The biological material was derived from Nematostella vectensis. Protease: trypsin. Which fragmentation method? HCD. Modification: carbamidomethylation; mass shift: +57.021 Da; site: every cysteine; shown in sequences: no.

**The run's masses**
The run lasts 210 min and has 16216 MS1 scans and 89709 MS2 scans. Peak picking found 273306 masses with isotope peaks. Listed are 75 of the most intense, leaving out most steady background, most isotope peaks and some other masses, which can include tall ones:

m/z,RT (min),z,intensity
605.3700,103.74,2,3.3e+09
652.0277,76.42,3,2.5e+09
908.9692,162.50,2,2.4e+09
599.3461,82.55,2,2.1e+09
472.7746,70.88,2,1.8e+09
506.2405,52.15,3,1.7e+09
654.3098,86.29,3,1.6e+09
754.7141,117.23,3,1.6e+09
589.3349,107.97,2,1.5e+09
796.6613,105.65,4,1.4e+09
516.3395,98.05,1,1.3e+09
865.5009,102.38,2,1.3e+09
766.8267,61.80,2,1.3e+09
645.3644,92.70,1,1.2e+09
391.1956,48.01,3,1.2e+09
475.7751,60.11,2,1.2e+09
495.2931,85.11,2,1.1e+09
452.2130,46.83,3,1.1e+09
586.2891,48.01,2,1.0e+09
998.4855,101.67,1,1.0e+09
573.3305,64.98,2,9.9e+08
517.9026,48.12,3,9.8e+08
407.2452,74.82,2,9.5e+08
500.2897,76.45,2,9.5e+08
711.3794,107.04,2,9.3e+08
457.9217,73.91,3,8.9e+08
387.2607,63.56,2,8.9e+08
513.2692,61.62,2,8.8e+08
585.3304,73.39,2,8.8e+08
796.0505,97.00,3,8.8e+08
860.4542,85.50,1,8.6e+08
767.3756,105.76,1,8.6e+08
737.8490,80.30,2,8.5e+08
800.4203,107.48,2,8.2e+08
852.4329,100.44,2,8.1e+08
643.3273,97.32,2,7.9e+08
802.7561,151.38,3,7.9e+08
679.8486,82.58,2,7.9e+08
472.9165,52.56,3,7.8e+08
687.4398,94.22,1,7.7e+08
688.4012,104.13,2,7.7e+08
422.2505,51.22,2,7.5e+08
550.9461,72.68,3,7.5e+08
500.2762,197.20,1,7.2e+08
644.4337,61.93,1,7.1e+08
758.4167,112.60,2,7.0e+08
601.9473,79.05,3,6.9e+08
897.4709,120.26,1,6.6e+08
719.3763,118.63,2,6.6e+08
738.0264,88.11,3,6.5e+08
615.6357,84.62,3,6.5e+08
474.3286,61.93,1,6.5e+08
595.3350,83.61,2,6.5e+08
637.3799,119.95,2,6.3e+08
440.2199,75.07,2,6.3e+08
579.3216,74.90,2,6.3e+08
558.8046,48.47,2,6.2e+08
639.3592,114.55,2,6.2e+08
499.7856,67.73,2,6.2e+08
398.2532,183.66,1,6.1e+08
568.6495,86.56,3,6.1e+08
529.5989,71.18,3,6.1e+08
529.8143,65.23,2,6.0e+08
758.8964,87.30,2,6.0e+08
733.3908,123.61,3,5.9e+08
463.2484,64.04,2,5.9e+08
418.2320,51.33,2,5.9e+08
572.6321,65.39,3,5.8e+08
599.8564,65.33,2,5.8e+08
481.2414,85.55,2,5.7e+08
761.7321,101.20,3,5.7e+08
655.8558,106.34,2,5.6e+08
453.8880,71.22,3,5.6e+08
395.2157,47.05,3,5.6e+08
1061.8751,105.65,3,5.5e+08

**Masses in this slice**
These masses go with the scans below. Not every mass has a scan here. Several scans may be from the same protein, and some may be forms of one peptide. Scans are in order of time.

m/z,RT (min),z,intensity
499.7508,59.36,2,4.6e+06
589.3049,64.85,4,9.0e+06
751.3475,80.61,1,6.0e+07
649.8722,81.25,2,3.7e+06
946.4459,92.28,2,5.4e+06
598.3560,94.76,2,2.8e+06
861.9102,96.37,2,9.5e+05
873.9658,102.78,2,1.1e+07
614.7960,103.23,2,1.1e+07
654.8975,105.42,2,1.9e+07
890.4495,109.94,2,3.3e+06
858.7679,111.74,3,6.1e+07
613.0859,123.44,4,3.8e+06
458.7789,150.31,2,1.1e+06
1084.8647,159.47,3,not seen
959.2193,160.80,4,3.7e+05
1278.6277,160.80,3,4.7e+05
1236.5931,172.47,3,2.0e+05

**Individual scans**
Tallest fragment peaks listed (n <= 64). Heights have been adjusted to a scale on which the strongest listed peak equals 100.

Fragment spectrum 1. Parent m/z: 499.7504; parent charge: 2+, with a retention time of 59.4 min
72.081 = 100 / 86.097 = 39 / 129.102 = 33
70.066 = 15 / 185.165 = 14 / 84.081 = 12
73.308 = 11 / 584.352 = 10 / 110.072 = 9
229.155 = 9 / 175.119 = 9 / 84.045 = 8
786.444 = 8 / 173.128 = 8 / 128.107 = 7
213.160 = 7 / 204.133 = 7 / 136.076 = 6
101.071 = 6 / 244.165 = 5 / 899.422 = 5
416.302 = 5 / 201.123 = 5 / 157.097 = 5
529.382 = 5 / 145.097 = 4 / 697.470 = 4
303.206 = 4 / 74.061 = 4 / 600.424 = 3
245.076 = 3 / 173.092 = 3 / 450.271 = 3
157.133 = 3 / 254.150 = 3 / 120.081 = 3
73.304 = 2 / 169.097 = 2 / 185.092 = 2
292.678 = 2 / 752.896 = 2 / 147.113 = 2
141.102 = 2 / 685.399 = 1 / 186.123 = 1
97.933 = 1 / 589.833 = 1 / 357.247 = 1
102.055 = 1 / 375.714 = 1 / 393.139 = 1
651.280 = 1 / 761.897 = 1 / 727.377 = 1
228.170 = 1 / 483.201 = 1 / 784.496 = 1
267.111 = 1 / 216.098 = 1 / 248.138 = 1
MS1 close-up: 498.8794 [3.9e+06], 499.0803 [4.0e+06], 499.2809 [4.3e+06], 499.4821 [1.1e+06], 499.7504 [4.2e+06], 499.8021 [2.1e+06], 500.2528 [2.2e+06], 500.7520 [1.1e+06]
Labelled peaks: 147.113 y1 +K | 204.133 y2 +G | 303.206 y3 +V | 450.271 y4 +F | 727.377 y6 +NY | 899.422 y8 +GD | 157.097 b2 +VG | 186.123 y2-H2O | 129.102 a2 | 393.139 int. DNY | 72.081 imm. V | 84.081 imm. K-NH3 | 120.081 imm. F | 136.076 imm. Y
Match: VGDNYFVGK [secure]
Protein: Chitin-binding type-2 domain-containing protein (NEMVEDRAFT_v1g210732, A7SDU4)

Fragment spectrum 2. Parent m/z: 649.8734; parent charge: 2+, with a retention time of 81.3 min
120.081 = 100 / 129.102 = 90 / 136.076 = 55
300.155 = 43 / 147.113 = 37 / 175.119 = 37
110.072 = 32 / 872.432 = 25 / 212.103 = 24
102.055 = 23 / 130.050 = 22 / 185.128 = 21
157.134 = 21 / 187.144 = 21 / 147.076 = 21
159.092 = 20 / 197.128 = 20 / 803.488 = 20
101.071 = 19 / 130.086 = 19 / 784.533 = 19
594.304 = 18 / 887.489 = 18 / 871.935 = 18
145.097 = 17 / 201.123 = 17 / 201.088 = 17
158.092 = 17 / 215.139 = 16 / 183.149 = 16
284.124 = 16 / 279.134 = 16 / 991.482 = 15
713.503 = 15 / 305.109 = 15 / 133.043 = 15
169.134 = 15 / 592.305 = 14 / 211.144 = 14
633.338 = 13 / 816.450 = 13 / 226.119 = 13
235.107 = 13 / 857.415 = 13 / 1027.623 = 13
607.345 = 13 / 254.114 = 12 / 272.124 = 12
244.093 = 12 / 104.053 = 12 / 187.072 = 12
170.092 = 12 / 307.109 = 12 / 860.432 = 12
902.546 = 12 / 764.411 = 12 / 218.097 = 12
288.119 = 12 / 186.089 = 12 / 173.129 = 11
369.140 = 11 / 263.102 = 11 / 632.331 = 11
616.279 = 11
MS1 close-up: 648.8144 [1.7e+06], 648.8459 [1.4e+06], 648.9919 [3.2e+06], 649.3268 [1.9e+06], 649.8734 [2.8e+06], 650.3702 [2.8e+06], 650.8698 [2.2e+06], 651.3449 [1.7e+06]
Labelled peaks: 147.113 y1 +K | 803.488 y7 | 902.546 y8 +V | 212.103 b2 +NP | 129.102 y1-H2O | 130.086 y1-NH3 | 102.055 imm. E
Match: NPNAVVTLETLK [probable]
Protein: Protein arginine N-methyltransferase (NEMVEDRAFT_v1g166119, A7S3Y9)

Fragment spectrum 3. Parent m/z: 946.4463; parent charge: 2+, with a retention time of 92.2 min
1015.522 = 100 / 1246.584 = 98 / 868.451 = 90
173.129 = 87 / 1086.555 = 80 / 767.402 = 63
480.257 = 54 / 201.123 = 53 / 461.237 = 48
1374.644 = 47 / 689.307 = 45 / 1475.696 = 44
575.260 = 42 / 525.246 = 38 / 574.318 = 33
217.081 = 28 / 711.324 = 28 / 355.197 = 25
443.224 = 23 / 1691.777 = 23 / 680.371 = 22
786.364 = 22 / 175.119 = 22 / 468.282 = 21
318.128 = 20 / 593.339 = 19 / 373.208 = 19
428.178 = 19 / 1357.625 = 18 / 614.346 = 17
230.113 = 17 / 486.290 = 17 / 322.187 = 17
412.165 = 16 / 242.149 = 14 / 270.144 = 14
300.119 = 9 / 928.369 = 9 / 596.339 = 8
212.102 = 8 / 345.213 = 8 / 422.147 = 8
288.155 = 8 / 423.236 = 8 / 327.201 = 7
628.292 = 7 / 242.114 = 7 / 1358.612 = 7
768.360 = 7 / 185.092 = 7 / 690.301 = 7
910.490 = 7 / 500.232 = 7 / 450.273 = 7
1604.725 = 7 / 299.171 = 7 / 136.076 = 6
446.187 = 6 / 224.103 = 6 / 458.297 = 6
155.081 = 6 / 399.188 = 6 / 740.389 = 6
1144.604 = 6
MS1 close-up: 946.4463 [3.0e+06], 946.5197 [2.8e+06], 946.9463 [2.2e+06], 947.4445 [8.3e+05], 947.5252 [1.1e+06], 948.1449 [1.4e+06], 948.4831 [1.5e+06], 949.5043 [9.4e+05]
Labelled peaks: 175.119 y1 +R | 322.187 y2 +F | 423.236 y3 +T | 480.257 y4 +G | 593.339 y5 +L | 680.371 y6 +S | 767.402 y7 +S | 868.451 y8 +T | 1015.522 y9 +F | 1086.555 y10 +A | 1246.584 y11 +C | 1374.644 y12 +Q | 1475.696 y13 +T | 1604.725 y14 +E | 1691.777 y15 +S | 201.123 b2 +TV | 288.155 b3 +S | 1357.625 y12-NH3 | 270.144 b3-H2O | 399.188 b4-H2O | 500.232 b5-H2O | 628.292 b6-H2O | 173.129 a2 | 212.102 int. TQ-H2O | 217.081 int. SE | 230.113 int. TQ | 300.119 int. SET-H2O | 318.128 int. SET | 446.187 int. SETQ
Match: TVSETQCAFTSSLGTFR [secure]
Protein: Lipoxygenase domain-containing protein (NEMVEDRAFT_v1g202723, A7RVF3)

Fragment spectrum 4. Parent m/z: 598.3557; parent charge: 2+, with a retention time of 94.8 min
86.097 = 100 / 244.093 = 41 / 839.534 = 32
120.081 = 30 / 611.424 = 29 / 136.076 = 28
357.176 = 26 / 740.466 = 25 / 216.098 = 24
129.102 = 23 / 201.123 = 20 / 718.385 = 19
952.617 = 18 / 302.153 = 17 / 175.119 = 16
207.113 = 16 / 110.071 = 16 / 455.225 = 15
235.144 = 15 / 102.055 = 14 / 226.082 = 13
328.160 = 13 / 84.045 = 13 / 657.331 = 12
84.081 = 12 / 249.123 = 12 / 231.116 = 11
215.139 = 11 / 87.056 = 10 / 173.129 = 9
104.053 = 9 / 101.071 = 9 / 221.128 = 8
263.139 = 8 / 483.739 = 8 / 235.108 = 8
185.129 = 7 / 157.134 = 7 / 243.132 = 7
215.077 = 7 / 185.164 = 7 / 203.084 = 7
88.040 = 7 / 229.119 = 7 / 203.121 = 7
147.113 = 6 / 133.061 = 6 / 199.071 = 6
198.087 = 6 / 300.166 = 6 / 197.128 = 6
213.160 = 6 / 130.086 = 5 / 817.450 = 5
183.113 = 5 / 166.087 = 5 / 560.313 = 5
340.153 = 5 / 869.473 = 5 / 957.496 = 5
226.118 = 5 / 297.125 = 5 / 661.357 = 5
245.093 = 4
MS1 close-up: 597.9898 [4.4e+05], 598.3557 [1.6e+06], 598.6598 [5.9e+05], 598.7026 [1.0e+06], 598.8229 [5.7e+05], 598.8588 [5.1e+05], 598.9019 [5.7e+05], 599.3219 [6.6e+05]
Labelled peaks: 175.119 y1 +R | 611.424 y5 | 740.466 y6 +E | 839.534 y7 +V | 952.617 y8 +L | 244.093 b2 +NE | 357.176 b3 +L | 226.082 b2-H2O | 340.153 b3-NH3 | 87.056 a1 | 216.098 a2 | 84.045 imm. E-H2O | 86.097 imm. L/I | 102.055 imm. E
Match: NELVEPLLIR [secure]
Protein: Lipoxygenase domain-containing protein (NEMVEDRAFT_v1g202723, A7RVF3)

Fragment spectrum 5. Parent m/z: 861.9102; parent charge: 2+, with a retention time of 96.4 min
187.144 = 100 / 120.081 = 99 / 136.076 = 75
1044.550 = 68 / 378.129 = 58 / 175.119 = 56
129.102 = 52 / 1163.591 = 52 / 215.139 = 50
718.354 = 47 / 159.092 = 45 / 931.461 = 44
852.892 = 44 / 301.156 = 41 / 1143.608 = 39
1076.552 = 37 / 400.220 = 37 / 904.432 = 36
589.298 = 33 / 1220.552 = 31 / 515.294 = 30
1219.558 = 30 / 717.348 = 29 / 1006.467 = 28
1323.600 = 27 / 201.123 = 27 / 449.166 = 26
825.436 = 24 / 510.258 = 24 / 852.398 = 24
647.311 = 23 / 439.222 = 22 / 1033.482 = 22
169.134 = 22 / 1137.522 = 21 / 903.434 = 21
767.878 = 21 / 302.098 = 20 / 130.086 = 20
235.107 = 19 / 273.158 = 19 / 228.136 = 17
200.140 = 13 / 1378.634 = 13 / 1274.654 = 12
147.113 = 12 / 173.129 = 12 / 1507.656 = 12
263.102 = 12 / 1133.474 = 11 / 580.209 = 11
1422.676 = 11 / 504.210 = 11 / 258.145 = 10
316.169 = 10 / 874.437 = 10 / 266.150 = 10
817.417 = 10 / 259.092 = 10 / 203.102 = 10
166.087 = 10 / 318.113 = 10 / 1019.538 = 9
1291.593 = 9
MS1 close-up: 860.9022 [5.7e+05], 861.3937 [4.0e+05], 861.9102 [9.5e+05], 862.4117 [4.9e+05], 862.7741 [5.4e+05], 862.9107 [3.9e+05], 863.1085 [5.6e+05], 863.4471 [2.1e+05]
Labelled peaks: 147.113 y1 +K | 439.222 y3 +YE | 510.258 y4 +A | 647.311 y5 +H | 718.354 y6 +A | 817.417 y7 +V | 931.461 y8 +N | 1044.550 y9 +L | 1143.608 y10 +V | 1274.654 y11 +M | 263.102 b2 +FD | 378.129 b3 +D | 449.166 b4 +A | 580.209 b5 +M | 129.102 y1-H2O | 130.086 y1-NH3 | 258.145 y2-H2O | 235.107 a2 | 852.892 precursor-H2O²⁺ | 302.098 int. DDA | 318.113 int. DAM | 120.081 imm. F | 136.076 imm. Y
Match: FDDAMVLNVAHAYEK [secure]
Protein: Amidase domain-containing protein (NEMVEDRAFT_v1g114332, A7SDJ6)

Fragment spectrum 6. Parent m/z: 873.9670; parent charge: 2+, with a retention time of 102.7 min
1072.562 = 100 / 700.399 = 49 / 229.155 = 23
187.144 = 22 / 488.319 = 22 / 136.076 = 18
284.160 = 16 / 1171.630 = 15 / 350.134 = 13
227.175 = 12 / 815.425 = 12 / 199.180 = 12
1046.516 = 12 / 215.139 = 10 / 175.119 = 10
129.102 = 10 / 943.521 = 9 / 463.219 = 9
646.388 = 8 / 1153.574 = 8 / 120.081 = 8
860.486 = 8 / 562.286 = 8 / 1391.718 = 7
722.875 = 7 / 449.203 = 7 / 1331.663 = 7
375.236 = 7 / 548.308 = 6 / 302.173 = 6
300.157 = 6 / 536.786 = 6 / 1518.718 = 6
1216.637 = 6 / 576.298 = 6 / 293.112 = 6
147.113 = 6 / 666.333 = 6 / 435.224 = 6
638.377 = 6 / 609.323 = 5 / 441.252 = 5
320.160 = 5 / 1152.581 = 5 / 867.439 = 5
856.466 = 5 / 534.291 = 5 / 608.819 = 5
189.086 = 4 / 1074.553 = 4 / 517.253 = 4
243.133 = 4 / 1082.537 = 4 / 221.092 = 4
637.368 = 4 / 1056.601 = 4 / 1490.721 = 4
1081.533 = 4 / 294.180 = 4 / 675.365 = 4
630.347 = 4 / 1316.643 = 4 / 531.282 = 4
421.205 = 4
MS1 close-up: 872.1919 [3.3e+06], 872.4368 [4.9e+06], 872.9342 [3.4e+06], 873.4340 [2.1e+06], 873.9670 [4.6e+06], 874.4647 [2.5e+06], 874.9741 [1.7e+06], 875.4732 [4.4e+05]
Labelled peaks: 175.119 y1 +R | 375.236 y3 +VT | 646.388 y6 +ATV | 860.486 y8 +VD | 1072.562 y10 +PD | 536.786 y10²⁺ | 1171.630 y11 +V | 1391.718 y13 +GY | 227.175 b2 +IL | 576.298 b5 +EGY | 675.365 b6 +V | 199.180 a2 | 548.308 a5 | 300.157 int. LEG | 320.160 int. GYV | 350.134 int. EGY | 449.203 int. EGYV | 463.219 int. LEGY | 136.076 imm. Y
Match: ILEGYVPDVDATVVTR [secure]
Protein: Amidase domain-containing protein (NEMVEDRAFT_v1g114332, A7SDJ6)
Probable co-eluting peptide: STILDCLKDPDISIR, 2+, precursor 873.46. Ions: 189.086 b2 | 302.173 b3 | 488.319 y4 | 700.399 y6 | 815.425 y7 | 943.521 y8 | 1046.516 b9 | 1056.601 y9 | 1216.637 y10 | 1331.663 y11

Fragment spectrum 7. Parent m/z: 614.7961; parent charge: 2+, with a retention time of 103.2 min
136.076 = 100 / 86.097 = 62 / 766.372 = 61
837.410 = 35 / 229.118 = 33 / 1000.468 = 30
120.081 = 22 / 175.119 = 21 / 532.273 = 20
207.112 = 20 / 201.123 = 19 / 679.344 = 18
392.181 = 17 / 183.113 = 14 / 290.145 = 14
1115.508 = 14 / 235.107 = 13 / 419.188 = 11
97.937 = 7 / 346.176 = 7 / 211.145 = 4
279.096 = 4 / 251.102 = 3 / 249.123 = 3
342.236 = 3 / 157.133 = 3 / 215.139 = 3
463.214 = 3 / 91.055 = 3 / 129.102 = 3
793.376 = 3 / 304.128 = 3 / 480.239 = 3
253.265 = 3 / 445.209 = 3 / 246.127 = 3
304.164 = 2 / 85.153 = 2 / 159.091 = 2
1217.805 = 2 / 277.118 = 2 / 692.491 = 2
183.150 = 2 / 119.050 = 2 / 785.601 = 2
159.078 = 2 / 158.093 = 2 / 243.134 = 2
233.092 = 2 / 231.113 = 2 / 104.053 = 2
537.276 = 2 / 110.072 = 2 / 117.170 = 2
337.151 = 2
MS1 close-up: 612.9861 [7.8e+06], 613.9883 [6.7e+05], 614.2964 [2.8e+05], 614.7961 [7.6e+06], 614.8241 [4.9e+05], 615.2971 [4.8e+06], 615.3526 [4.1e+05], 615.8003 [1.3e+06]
Labelled peaks: 175.119 y1 +R | 290.145 y2 +D | 419.188 y3 +E | 532.273 y4 +L | 679.344 y5 +F | 766.372 y6 +S | 837.410 y7 +A | 1000.468 y8 +Y | 1115.508 y9 +D | 229.118 b2 +LD | 392.181 b3 +Y | 463.214 b4 +A | 158.093 y1-NH3 | 445.209 b4-H2O | 201.123 a2 | 159.078 int. AS | 207.112 int. YA-CO | 215.139 int. LE-CO | 235.107 int. YA | 243.134 int. LE | 251.102 int. DY-CO | 279.096 int. DY | 86.097 imm. L/I | 120.081 imm. F | 136.076 imm. Y
Match: LDYASFLEDR [secure]
Protein: Lipoxygenase domain-containing protein (NEMVEDRAFT_v1g202723, A7RVF3)

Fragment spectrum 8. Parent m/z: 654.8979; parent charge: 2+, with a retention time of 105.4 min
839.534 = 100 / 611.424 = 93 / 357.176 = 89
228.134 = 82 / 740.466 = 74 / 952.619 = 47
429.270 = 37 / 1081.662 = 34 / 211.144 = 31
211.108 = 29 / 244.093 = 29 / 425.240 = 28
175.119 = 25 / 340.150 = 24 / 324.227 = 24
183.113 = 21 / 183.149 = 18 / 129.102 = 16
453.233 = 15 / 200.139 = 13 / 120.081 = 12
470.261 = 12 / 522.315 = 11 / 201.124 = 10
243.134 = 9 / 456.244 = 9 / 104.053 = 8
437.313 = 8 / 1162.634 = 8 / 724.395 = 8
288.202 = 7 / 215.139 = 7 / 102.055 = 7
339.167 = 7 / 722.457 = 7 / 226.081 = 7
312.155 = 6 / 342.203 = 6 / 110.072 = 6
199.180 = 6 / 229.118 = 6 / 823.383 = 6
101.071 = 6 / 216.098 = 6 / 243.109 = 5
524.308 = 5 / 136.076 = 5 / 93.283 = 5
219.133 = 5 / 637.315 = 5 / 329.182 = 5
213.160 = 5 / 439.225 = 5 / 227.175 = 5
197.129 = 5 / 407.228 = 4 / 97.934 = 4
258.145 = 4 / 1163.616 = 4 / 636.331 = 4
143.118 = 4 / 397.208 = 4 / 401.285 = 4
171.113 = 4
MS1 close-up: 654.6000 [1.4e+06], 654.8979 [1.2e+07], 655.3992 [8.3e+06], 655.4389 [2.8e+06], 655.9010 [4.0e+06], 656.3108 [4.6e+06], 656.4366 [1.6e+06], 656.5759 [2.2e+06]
Relative to scan 4, this peptide measures about 113.08 Da heavier. Recurring here: that scan's y1, y5, y6, y7 and y8. Moved by the same mass: that scan's b2 to 357.176 (b3 here), b3 to 470.261 (b4 here).
Labelled peaks: 175.119 y1 +R | 288.202 y2 +I | 401.285 y3 +L | 611.424 y5 +PL | 740.466 y6 +E | 839.534 y7 +V | 952.619 y8 +L | 1081.662 y9 +E | 228.134 b2 +LN | 357.176 b3 +E | 470.261 b4 +L | 722.457 y6-H2O | 211.108 b2-NH3 | 339.167 b3-H2O | 340.150 b3-NH3 | 453.233 b4-NH3 | 200.139 a2 | 329.182 a3 | 183.149 int. PL-CO | 199.180 int. LL-CO | 201.124 int. VE-CO | 211.144 int. PL | 213.160 int. LV | 215.139 int. EL-CO | 216.098 int. NE-CO | 226.081 int. NE-H2O | 227.175 int. LL | 229.118 int. VE | 243.134 int. EL | 244.093 int. NE | 324.227 int. PLL | 342.203 int. ELV | 437.313 int. PLLI | 456.244 int. NELV | 102.055 imm. E
Match: LNELVEPLLIR [secure]
Protein: Lipoxygenase domain-containing protein (NEMVEDRAFT_v1g202723, A7RVF3)

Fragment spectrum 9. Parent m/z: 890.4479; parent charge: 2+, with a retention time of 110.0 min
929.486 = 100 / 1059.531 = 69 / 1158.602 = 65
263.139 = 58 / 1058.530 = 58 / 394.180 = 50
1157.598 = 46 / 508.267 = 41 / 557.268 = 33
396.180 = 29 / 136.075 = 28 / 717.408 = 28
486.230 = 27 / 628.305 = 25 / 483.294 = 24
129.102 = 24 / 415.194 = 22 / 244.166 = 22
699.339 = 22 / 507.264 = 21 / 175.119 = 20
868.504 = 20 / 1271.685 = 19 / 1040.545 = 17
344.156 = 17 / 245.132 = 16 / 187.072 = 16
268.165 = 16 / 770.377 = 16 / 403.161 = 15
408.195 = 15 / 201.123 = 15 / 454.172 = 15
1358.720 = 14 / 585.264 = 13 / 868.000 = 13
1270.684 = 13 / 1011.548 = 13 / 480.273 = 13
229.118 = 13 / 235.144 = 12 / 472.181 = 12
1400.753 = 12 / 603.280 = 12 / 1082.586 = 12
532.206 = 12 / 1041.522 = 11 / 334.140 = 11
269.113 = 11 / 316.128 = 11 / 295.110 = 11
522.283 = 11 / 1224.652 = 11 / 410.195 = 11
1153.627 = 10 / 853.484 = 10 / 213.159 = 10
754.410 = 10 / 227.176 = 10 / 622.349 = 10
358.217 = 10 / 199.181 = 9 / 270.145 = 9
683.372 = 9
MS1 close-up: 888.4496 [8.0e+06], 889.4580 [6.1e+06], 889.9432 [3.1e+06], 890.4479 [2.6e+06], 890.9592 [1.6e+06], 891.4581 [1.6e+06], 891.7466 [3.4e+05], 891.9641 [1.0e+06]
Labelled peaks: 175.119 y1 +R | 717.408 y6 | 929.486 y8 +PD | 1058.530 y9 +E | 1157.598 y10 +V | 1270.684 y11 +L | 187.072 b2 +EG | 334.140 b3 +F | 316.128 b3-H2O | 403.161 b4-H2O | 603.280 b6-H2O | 1059.531 y9 isotope | 1158.602 y10 isotope | 1271.685 y11 isotope
Match: EGFSSLVEPDVNVMVR as its M+2 isotope [secure]
Protein: Amidase domain-containing protein (NEMVEDRAFT_v1g114332, A7SDJ6)

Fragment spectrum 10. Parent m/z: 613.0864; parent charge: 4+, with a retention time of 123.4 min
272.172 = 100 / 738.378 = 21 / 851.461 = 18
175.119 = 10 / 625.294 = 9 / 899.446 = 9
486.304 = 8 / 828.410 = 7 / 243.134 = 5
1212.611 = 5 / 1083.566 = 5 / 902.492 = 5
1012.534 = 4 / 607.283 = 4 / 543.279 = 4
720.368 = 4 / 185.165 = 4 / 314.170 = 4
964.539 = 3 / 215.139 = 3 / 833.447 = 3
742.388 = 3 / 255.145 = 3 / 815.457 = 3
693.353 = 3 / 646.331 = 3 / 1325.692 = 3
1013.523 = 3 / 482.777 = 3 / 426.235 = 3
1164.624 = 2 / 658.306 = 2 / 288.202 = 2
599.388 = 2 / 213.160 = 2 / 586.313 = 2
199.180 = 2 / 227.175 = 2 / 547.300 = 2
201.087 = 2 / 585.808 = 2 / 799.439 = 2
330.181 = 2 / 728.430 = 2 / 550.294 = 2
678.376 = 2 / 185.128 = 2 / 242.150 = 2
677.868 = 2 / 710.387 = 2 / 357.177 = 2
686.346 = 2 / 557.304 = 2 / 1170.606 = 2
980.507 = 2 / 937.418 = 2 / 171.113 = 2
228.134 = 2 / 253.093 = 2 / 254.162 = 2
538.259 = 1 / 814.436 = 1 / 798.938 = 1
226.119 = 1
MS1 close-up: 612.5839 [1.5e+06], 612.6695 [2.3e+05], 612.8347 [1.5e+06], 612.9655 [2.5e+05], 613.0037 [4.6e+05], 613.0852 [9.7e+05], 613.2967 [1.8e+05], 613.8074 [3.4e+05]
Labelled peaks: 175.119 y1 +R | 272.172 y2 +P | 557.304 y5 +GLD | 686.346 y6 +E | 814.436 y7 +K | 550.294 y10²⁺ +GLD | 1170.606 y11 +A | 585.808 y11²⁺ | 677.868 y13²⁺ +AI | 742.388 y14²⁺ +E | 798.938 y15²⁺ +L | 625.294 b6 | 738.378 b7 +L | 851.461 b8 +L | 426.235 b8²⁺ | 964.539 b9 +L | 482.777 b9²⁺ | 547.300 b10²⁺ +E | 1164.624 b11 +A | 254.162 y2-H2O | 255.145 y2-NH3 | 607.283 b6-H2O | 720.368 b7-H2O | 833.447 b8-H2O | 710.387 a7 | 171.113 int. GL | 185.128 int. AL | 199.180 int. LL-CO | 201.087 int. EA | 215.139 int. LE-CO | 227.175 int. LL | 242.150 int. IAG | 243.134 int. LE | 253.093 int. HD | 314.170 int. LEA | 357.177 int. AGLD | 586.313 y11²⁺ isotope | 678.376 y13²⁺ isotope | 799.439 y15²⁺ isotope
Match: TVHDTALLLEAIAGLDKEGLDPR as its M+2 isotope [secure]
Protein: Amidase domain-containing protein (NEMVEDRAFT_v1g114332, A7SDJ6)

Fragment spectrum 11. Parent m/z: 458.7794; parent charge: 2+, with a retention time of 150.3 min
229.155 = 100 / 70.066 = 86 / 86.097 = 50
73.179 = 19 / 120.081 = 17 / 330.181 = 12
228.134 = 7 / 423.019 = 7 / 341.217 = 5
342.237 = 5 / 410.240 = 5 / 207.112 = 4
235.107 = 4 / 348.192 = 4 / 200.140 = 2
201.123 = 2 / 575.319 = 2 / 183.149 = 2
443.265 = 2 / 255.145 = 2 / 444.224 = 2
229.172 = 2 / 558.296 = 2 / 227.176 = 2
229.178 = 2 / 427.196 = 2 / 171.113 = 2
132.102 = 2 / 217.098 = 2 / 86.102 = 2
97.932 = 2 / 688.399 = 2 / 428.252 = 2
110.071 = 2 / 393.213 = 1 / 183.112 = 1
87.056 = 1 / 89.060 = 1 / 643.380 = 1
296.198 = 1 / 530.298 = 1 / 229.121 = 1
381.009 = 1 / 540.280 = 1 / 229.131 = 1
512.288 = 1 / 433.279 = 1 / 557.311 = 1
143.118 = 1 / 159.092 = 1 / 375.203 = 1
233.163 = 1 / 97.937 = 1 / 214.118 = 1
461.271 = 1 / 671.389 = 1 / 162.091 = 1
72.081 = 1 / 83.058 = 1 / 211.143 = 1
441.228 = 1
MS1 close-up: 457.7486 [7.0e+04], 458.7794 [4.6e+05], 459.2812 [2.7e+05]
Labelled peaks: 132.102 y1 +L | 229.155 y2 +P | 342.237 y3 +L | 235.107 b2 +FS | 348.192 b3 +L | 461.271 b4 +L | 575.319 b5 +N | 688.399 b6 +L | 211.143 y2-H2O | 217.098 b2-H2O | 330.181 b3-H2O | 443.265 b4-H2O | 557.311 b5-H2O | 558.296 b5-NH3 | 207.112 a2 | 433.279 a4 | 183.112 int. SL-H2O | 200.140 int. LN-CO | 201.123 int. SL | 227.176 int. LL | 228.134 int. LN | 341.217 int. LLN | 428.252 int. SLLN | 70.066 imm. P | 86.097 imm. L/I | 87.056 imm. N | 120.081 imm. F
Match: FSLLNLPL [secure]
Protein: Lipoxygenase domain-containing protein (NEMVEDRAFT_v1g202723, A7RVF3)

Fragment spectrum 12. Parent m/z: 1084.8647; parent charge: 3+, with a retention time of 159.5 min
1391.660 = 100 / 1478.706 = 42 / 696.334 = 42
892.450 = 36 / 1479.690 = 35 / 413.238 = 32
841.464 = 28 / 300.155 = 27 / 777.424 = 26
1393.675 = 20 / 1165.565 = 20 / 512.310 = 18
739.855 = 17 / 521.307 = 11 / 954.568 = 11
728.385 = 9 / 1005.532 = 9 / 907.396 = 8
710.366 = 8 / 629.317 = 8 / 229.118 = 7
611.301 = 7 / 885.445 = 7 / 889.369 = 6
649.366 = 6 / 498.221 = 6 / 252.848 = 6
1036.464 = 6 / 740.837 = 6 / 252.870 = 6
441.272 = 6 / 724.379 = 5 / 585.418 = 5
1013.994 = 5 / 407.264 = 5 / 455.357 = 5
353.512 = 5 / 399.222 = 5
Labelled peaks: 407.264 y3 +FLK | 521.307 y4 +N | 649.366 y5 +Q | 777.424 y7 +GA | 892.450 y8 +D | 1005.532 y9 +L | 1165.565 y10 +C | 1391.660 y12 +PE | 696.334 y12²⁺ | 739.855 y13²⁺ +S | 300.155 b3 +ADI | 413.238 b4 +L | 512.310 b5 +V | 728.385 b7 +SE | 841.464 b8 +L | 710.366 b7-H2O | 229.118 int. DI | 441.272 int. DILV
Match: ADILVSELLGSFGDNELSPECLDGAQNFLK as its M+1 isotope [probable]
Protein: Protein arginine N-methyltransferase (NEMVEDRAFT_v1g166119, A7S3Y9)

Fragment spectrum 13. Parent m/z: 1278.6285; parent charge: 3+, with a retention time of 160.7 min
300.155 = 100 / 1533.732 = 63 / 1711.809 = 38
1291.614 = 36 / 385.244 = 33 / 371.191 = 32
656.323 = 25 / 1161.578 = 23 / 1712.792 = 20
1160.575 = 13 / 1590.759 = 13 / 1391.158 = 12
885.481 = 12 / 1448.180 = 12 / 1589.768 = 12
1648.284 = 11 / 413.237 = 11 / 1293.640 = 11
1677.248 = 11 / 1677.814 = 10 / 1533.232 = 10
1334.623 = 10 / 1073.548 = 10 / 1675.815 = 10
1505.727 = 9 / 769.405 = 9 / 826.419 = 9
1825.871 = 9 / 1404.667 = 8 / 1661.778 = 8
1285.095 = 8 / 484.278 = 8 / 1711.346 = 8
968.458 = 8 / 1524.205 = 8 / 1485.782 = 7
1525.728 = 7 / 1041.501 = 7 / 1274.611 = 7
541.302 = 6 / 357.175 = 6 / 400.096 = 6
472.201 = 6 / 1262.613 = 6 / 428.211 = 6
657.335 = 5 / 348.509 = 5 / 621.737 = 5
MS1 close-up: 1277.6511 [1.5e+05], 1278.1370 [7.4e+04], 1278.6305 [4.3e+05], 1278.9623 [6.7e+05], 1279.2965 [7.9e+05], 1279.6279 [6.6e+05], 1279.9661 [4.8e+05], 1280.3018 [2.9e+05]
Labelled peaks: 885.481 y7 | 1073.548 y9 +GM | 1160.575 y10 +S | 1291.614 y11 +M | 1533.732 y13 +EI | 1661.778 y14 +Q | 1448.180 y24²⁺ | 1533.232 y26²⁺ +GL | 1589.768 y27²⁺ +L | 1675.815 y29²⁺ +GD | 1711.346 y30²⁺ +A | 300.155 b3 +LAD | 413.237 b4 +I | 484.278 b5 +A | 541.302 b6 +G | 656.323 b7 +D | 769.405 b8 +L | 826.419 b9 +G | 1274.611 y11-NH3 | 968.458 y16-NH3²⁺ | 1524.205 y26-H2O²⁺ | 385.244 a4 | 357.175 int. DIAG | 371.191 int. ELQ
Match: LADIAGDLGLDLTNEELQQYQEIMSGMFNTTFKK [probable]
Protein: Amidase domain-containing protein (NEMVEDRAFT_v1g114332, A7SDJ6)

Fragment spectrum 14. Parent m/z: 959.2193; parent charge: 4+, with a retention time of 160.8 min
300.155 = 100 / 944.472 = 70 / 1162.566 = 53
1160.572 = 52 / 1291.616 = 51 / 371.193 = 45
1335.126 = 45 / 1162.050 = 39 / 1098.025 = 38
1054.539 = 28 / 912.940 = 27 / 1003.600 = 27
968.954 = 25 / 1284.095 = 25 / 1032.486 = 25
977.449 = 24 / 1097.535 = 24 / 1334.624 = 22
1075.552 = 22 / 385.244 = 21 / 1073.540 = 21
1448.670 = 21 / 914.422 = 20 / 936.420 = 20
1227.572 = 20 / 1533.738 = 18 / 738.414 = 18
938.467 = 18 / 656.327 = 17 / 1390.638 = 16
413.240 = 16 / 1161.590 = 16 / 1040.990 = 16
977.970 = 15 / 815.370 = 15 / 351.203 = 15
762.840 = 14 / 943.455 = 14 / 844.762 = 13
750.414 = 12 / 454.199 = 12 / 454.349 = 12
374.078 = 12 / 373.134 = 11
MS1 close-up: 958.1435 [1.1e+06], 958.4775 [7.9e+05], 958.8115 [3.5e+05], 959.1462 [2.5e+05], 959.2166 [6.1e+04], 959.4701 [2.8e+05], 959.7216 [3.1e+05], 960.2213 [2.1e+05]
Same neutral mass as scan 13, at another charge and at about the same time. The peaks in common include that scan's b3, b4, b7, y9, y10, y11 and y13.
Labelled peaks: 738.414 y6 | 1073.540 y9 +GMF | 1160.572 y10 +S | 1291.616 y11 +M | 1533.738 y13 +EI | 912.940 y15²⁺ +YQ | 1040.990 y17²⁺ +QQ | 1097.535 y18²⁺ +L | 1162.050 y19²⁺ +E | 300.155 b3 +LAD | 413.240 b4 +I | 656.327 b7 +AGD | 1054.539 b11 | 1032.486 y17-NH3²⁺ | 385.244 a4 | 371.193 int. ELQ | 373.134 int. NEE
Match: LADIAGDLGLDLTNEELQQYQEIMSGMFNTTFKK [probable]
Protein: Amidase domain-containing protein (NEMVEDRAFT_v1g114332, A7SDJ6)

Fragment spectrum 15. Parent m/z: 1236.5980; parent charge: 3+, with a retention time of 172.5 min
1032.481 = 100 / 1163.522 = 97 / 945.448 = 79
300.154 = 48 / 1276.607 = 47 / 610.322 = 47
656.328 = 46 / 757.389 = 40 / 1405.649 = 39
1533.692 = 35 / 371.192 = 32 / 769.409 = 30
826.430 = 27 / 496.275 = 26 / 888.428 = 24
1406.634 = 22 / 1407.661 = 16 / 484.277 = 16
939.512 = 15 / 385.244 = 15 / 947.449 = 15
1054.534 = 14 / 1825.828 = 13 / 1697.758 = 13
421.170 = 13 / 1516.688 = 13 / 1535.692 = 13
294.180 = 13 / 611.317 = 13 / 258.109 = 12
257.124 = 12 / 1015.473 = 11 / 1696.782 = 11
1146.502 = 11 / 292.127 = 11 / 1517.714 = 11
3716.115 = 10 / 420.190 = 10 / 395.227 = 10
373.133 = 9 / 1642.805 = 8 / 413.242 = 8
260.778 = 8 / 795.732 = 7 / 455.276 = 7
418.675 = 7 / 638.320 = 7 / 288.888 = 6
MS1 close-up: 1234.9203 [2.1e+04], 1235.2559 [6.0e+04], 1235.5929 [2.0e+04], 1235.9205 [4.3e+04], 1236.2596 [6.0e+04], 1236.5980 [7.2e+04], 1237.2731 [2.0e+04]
Labelled peaks: 294.180 y2 +FK | 395.227 y3 +T | 496.275 y4 +T | 610.322 y5 +N | 757.389 y6 +F | 888.428 y7 +M | 945.448 y8 +G | 1032.481 y9 +S | 1163.522 y10 +M | 1276.607 y11 +I | 1405.649 y12 +E | 1533.692 y13 +Q | 1696.782 y14 +Y | 300.154 b3 +LAD | 413.242 b4 +I | 484.277 b5 +A | 656.328 b7 +GD | 769.409 b8 +L | 826.430 b9 +G | 939.512 b10 +L | 1054.534 b11 +D | 1146.502 y10-NH3 | 1516.688 y13-NH3 | 638.320 b7-H2O | 385.244 a4 | 257.124 int. QQ | 258.109 int. QE | 292.127 int. QY | 371.192 int. ELQ | 373.133 int. NEE | 420.190 int. QQY | 421.170 int. YQE
Match: LADIAGDLGLDLTNEELQQYQEIMSGMFNTTFK as its M+2 isotope [probable]; LADIAGDLGLDLTNEELQQ[Deamidated]YQEIMSGMFNTTFK as its M+1 isotope [outside chance]
A deamidated peptide is hard to tell from a heavier isotope of the unmodified one.
Protein: Amidase domain-containing protein (NEMVEDRAFT_v1g114332, A7SDJ6)

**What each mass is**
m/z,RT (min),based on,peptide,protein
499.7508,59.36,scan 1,VGDNYFVGK,Chitin-binding type-2 domain-containing protein (A7SDU4)
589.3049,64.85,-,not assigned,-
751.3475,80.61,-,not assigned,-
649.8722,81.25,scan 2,NPNAVVTLETLK,Protein arginine N-methyltransferase (A7S3Y9)
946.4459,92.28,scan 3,TVSETQCAFTSSLGTFR,Lipoxygenase domain-containing protein (A7RVF3)
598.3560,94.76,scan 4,NELVEPLLIR,Lipoxygenase domain-containing protein (A7RVF3)
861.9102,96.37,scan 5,FDDAMVLNVAHAYEK,Amidase domain-containing protein (A7SDJ6)
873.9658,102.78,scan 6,ILEGYVPDVDATVVTR,Amidase domain-containing protein (A7SDJ6)
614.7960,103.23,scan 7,LDYASFLEDR,Lipoxygenase domain-containing protein (A7RVF3)
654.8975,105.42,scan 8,LNELVEPLLIR,Lipoxygenase domain-containing protein (A7RVF3)
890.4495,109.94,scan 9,EGFSSLVEPDVNVMVR as its M+2 isotope,Amidase domain-containing protein (A7SDJ6)
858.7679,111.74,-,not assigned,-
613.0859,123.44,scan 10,TVHDTALLLEAIAGLDKEGLDPR as its M+2 isotope,Amidase domain-containing protein (A7SDJ6)
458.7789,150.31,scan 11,FSLLNLPL,Lipoxygenase domain-containing protein (A7RVF3)
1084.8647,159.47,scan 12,ADILVSELLGSFGDNELSPECLDGAQNFLK as its M+1 isotope,Protein arginine N-methyltransferase (A7S3Y9)
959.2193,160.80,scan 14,LADIAGDLGLDLTNEELQQYQEIMSGMFNTTFKK,Amidase domain-containing protein (A7SDJ6)
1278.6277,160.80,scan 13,LADIAGDLGLDLTNEELQQYQEIMSGMFNTTFKK,Amidase domain-containing protein (A7SDJ6)
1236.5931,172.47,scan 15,LADIAGDLGLDLTNEELQQYQEIMSGMFNTTFK as its M+2 isotope,Amidase domain-containing protein (A7SDJ6)

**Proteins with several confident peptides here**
- Scans 2 and 12: 2 peptides of Protein arginine N-methyltransferase (NEMVEDRAFT_v1g166119, A7S3Y9). These scans cover residues 332-343 and 367-396 of its 575 residues.
- Scans 3, 4, 7, 8 and 11: 5 peptides of Lipoxygenase domain-containing protein (NEMVEDRAFT_v1g202723, A7RVF3). These scans cover residues 217-224, 226-242, 247-256 and 269-279 of its 306 residues.
- Scans 5, 6, 9, 10, 13, 14 and 15: 6 peptides of Amidase domain-containing protein (NEMVEDRAFT_v1g114332, A7SDJ6). These scans cover residues 15-48, 117-132, 241-263, 292-307 and 477-491 of its 498 residues.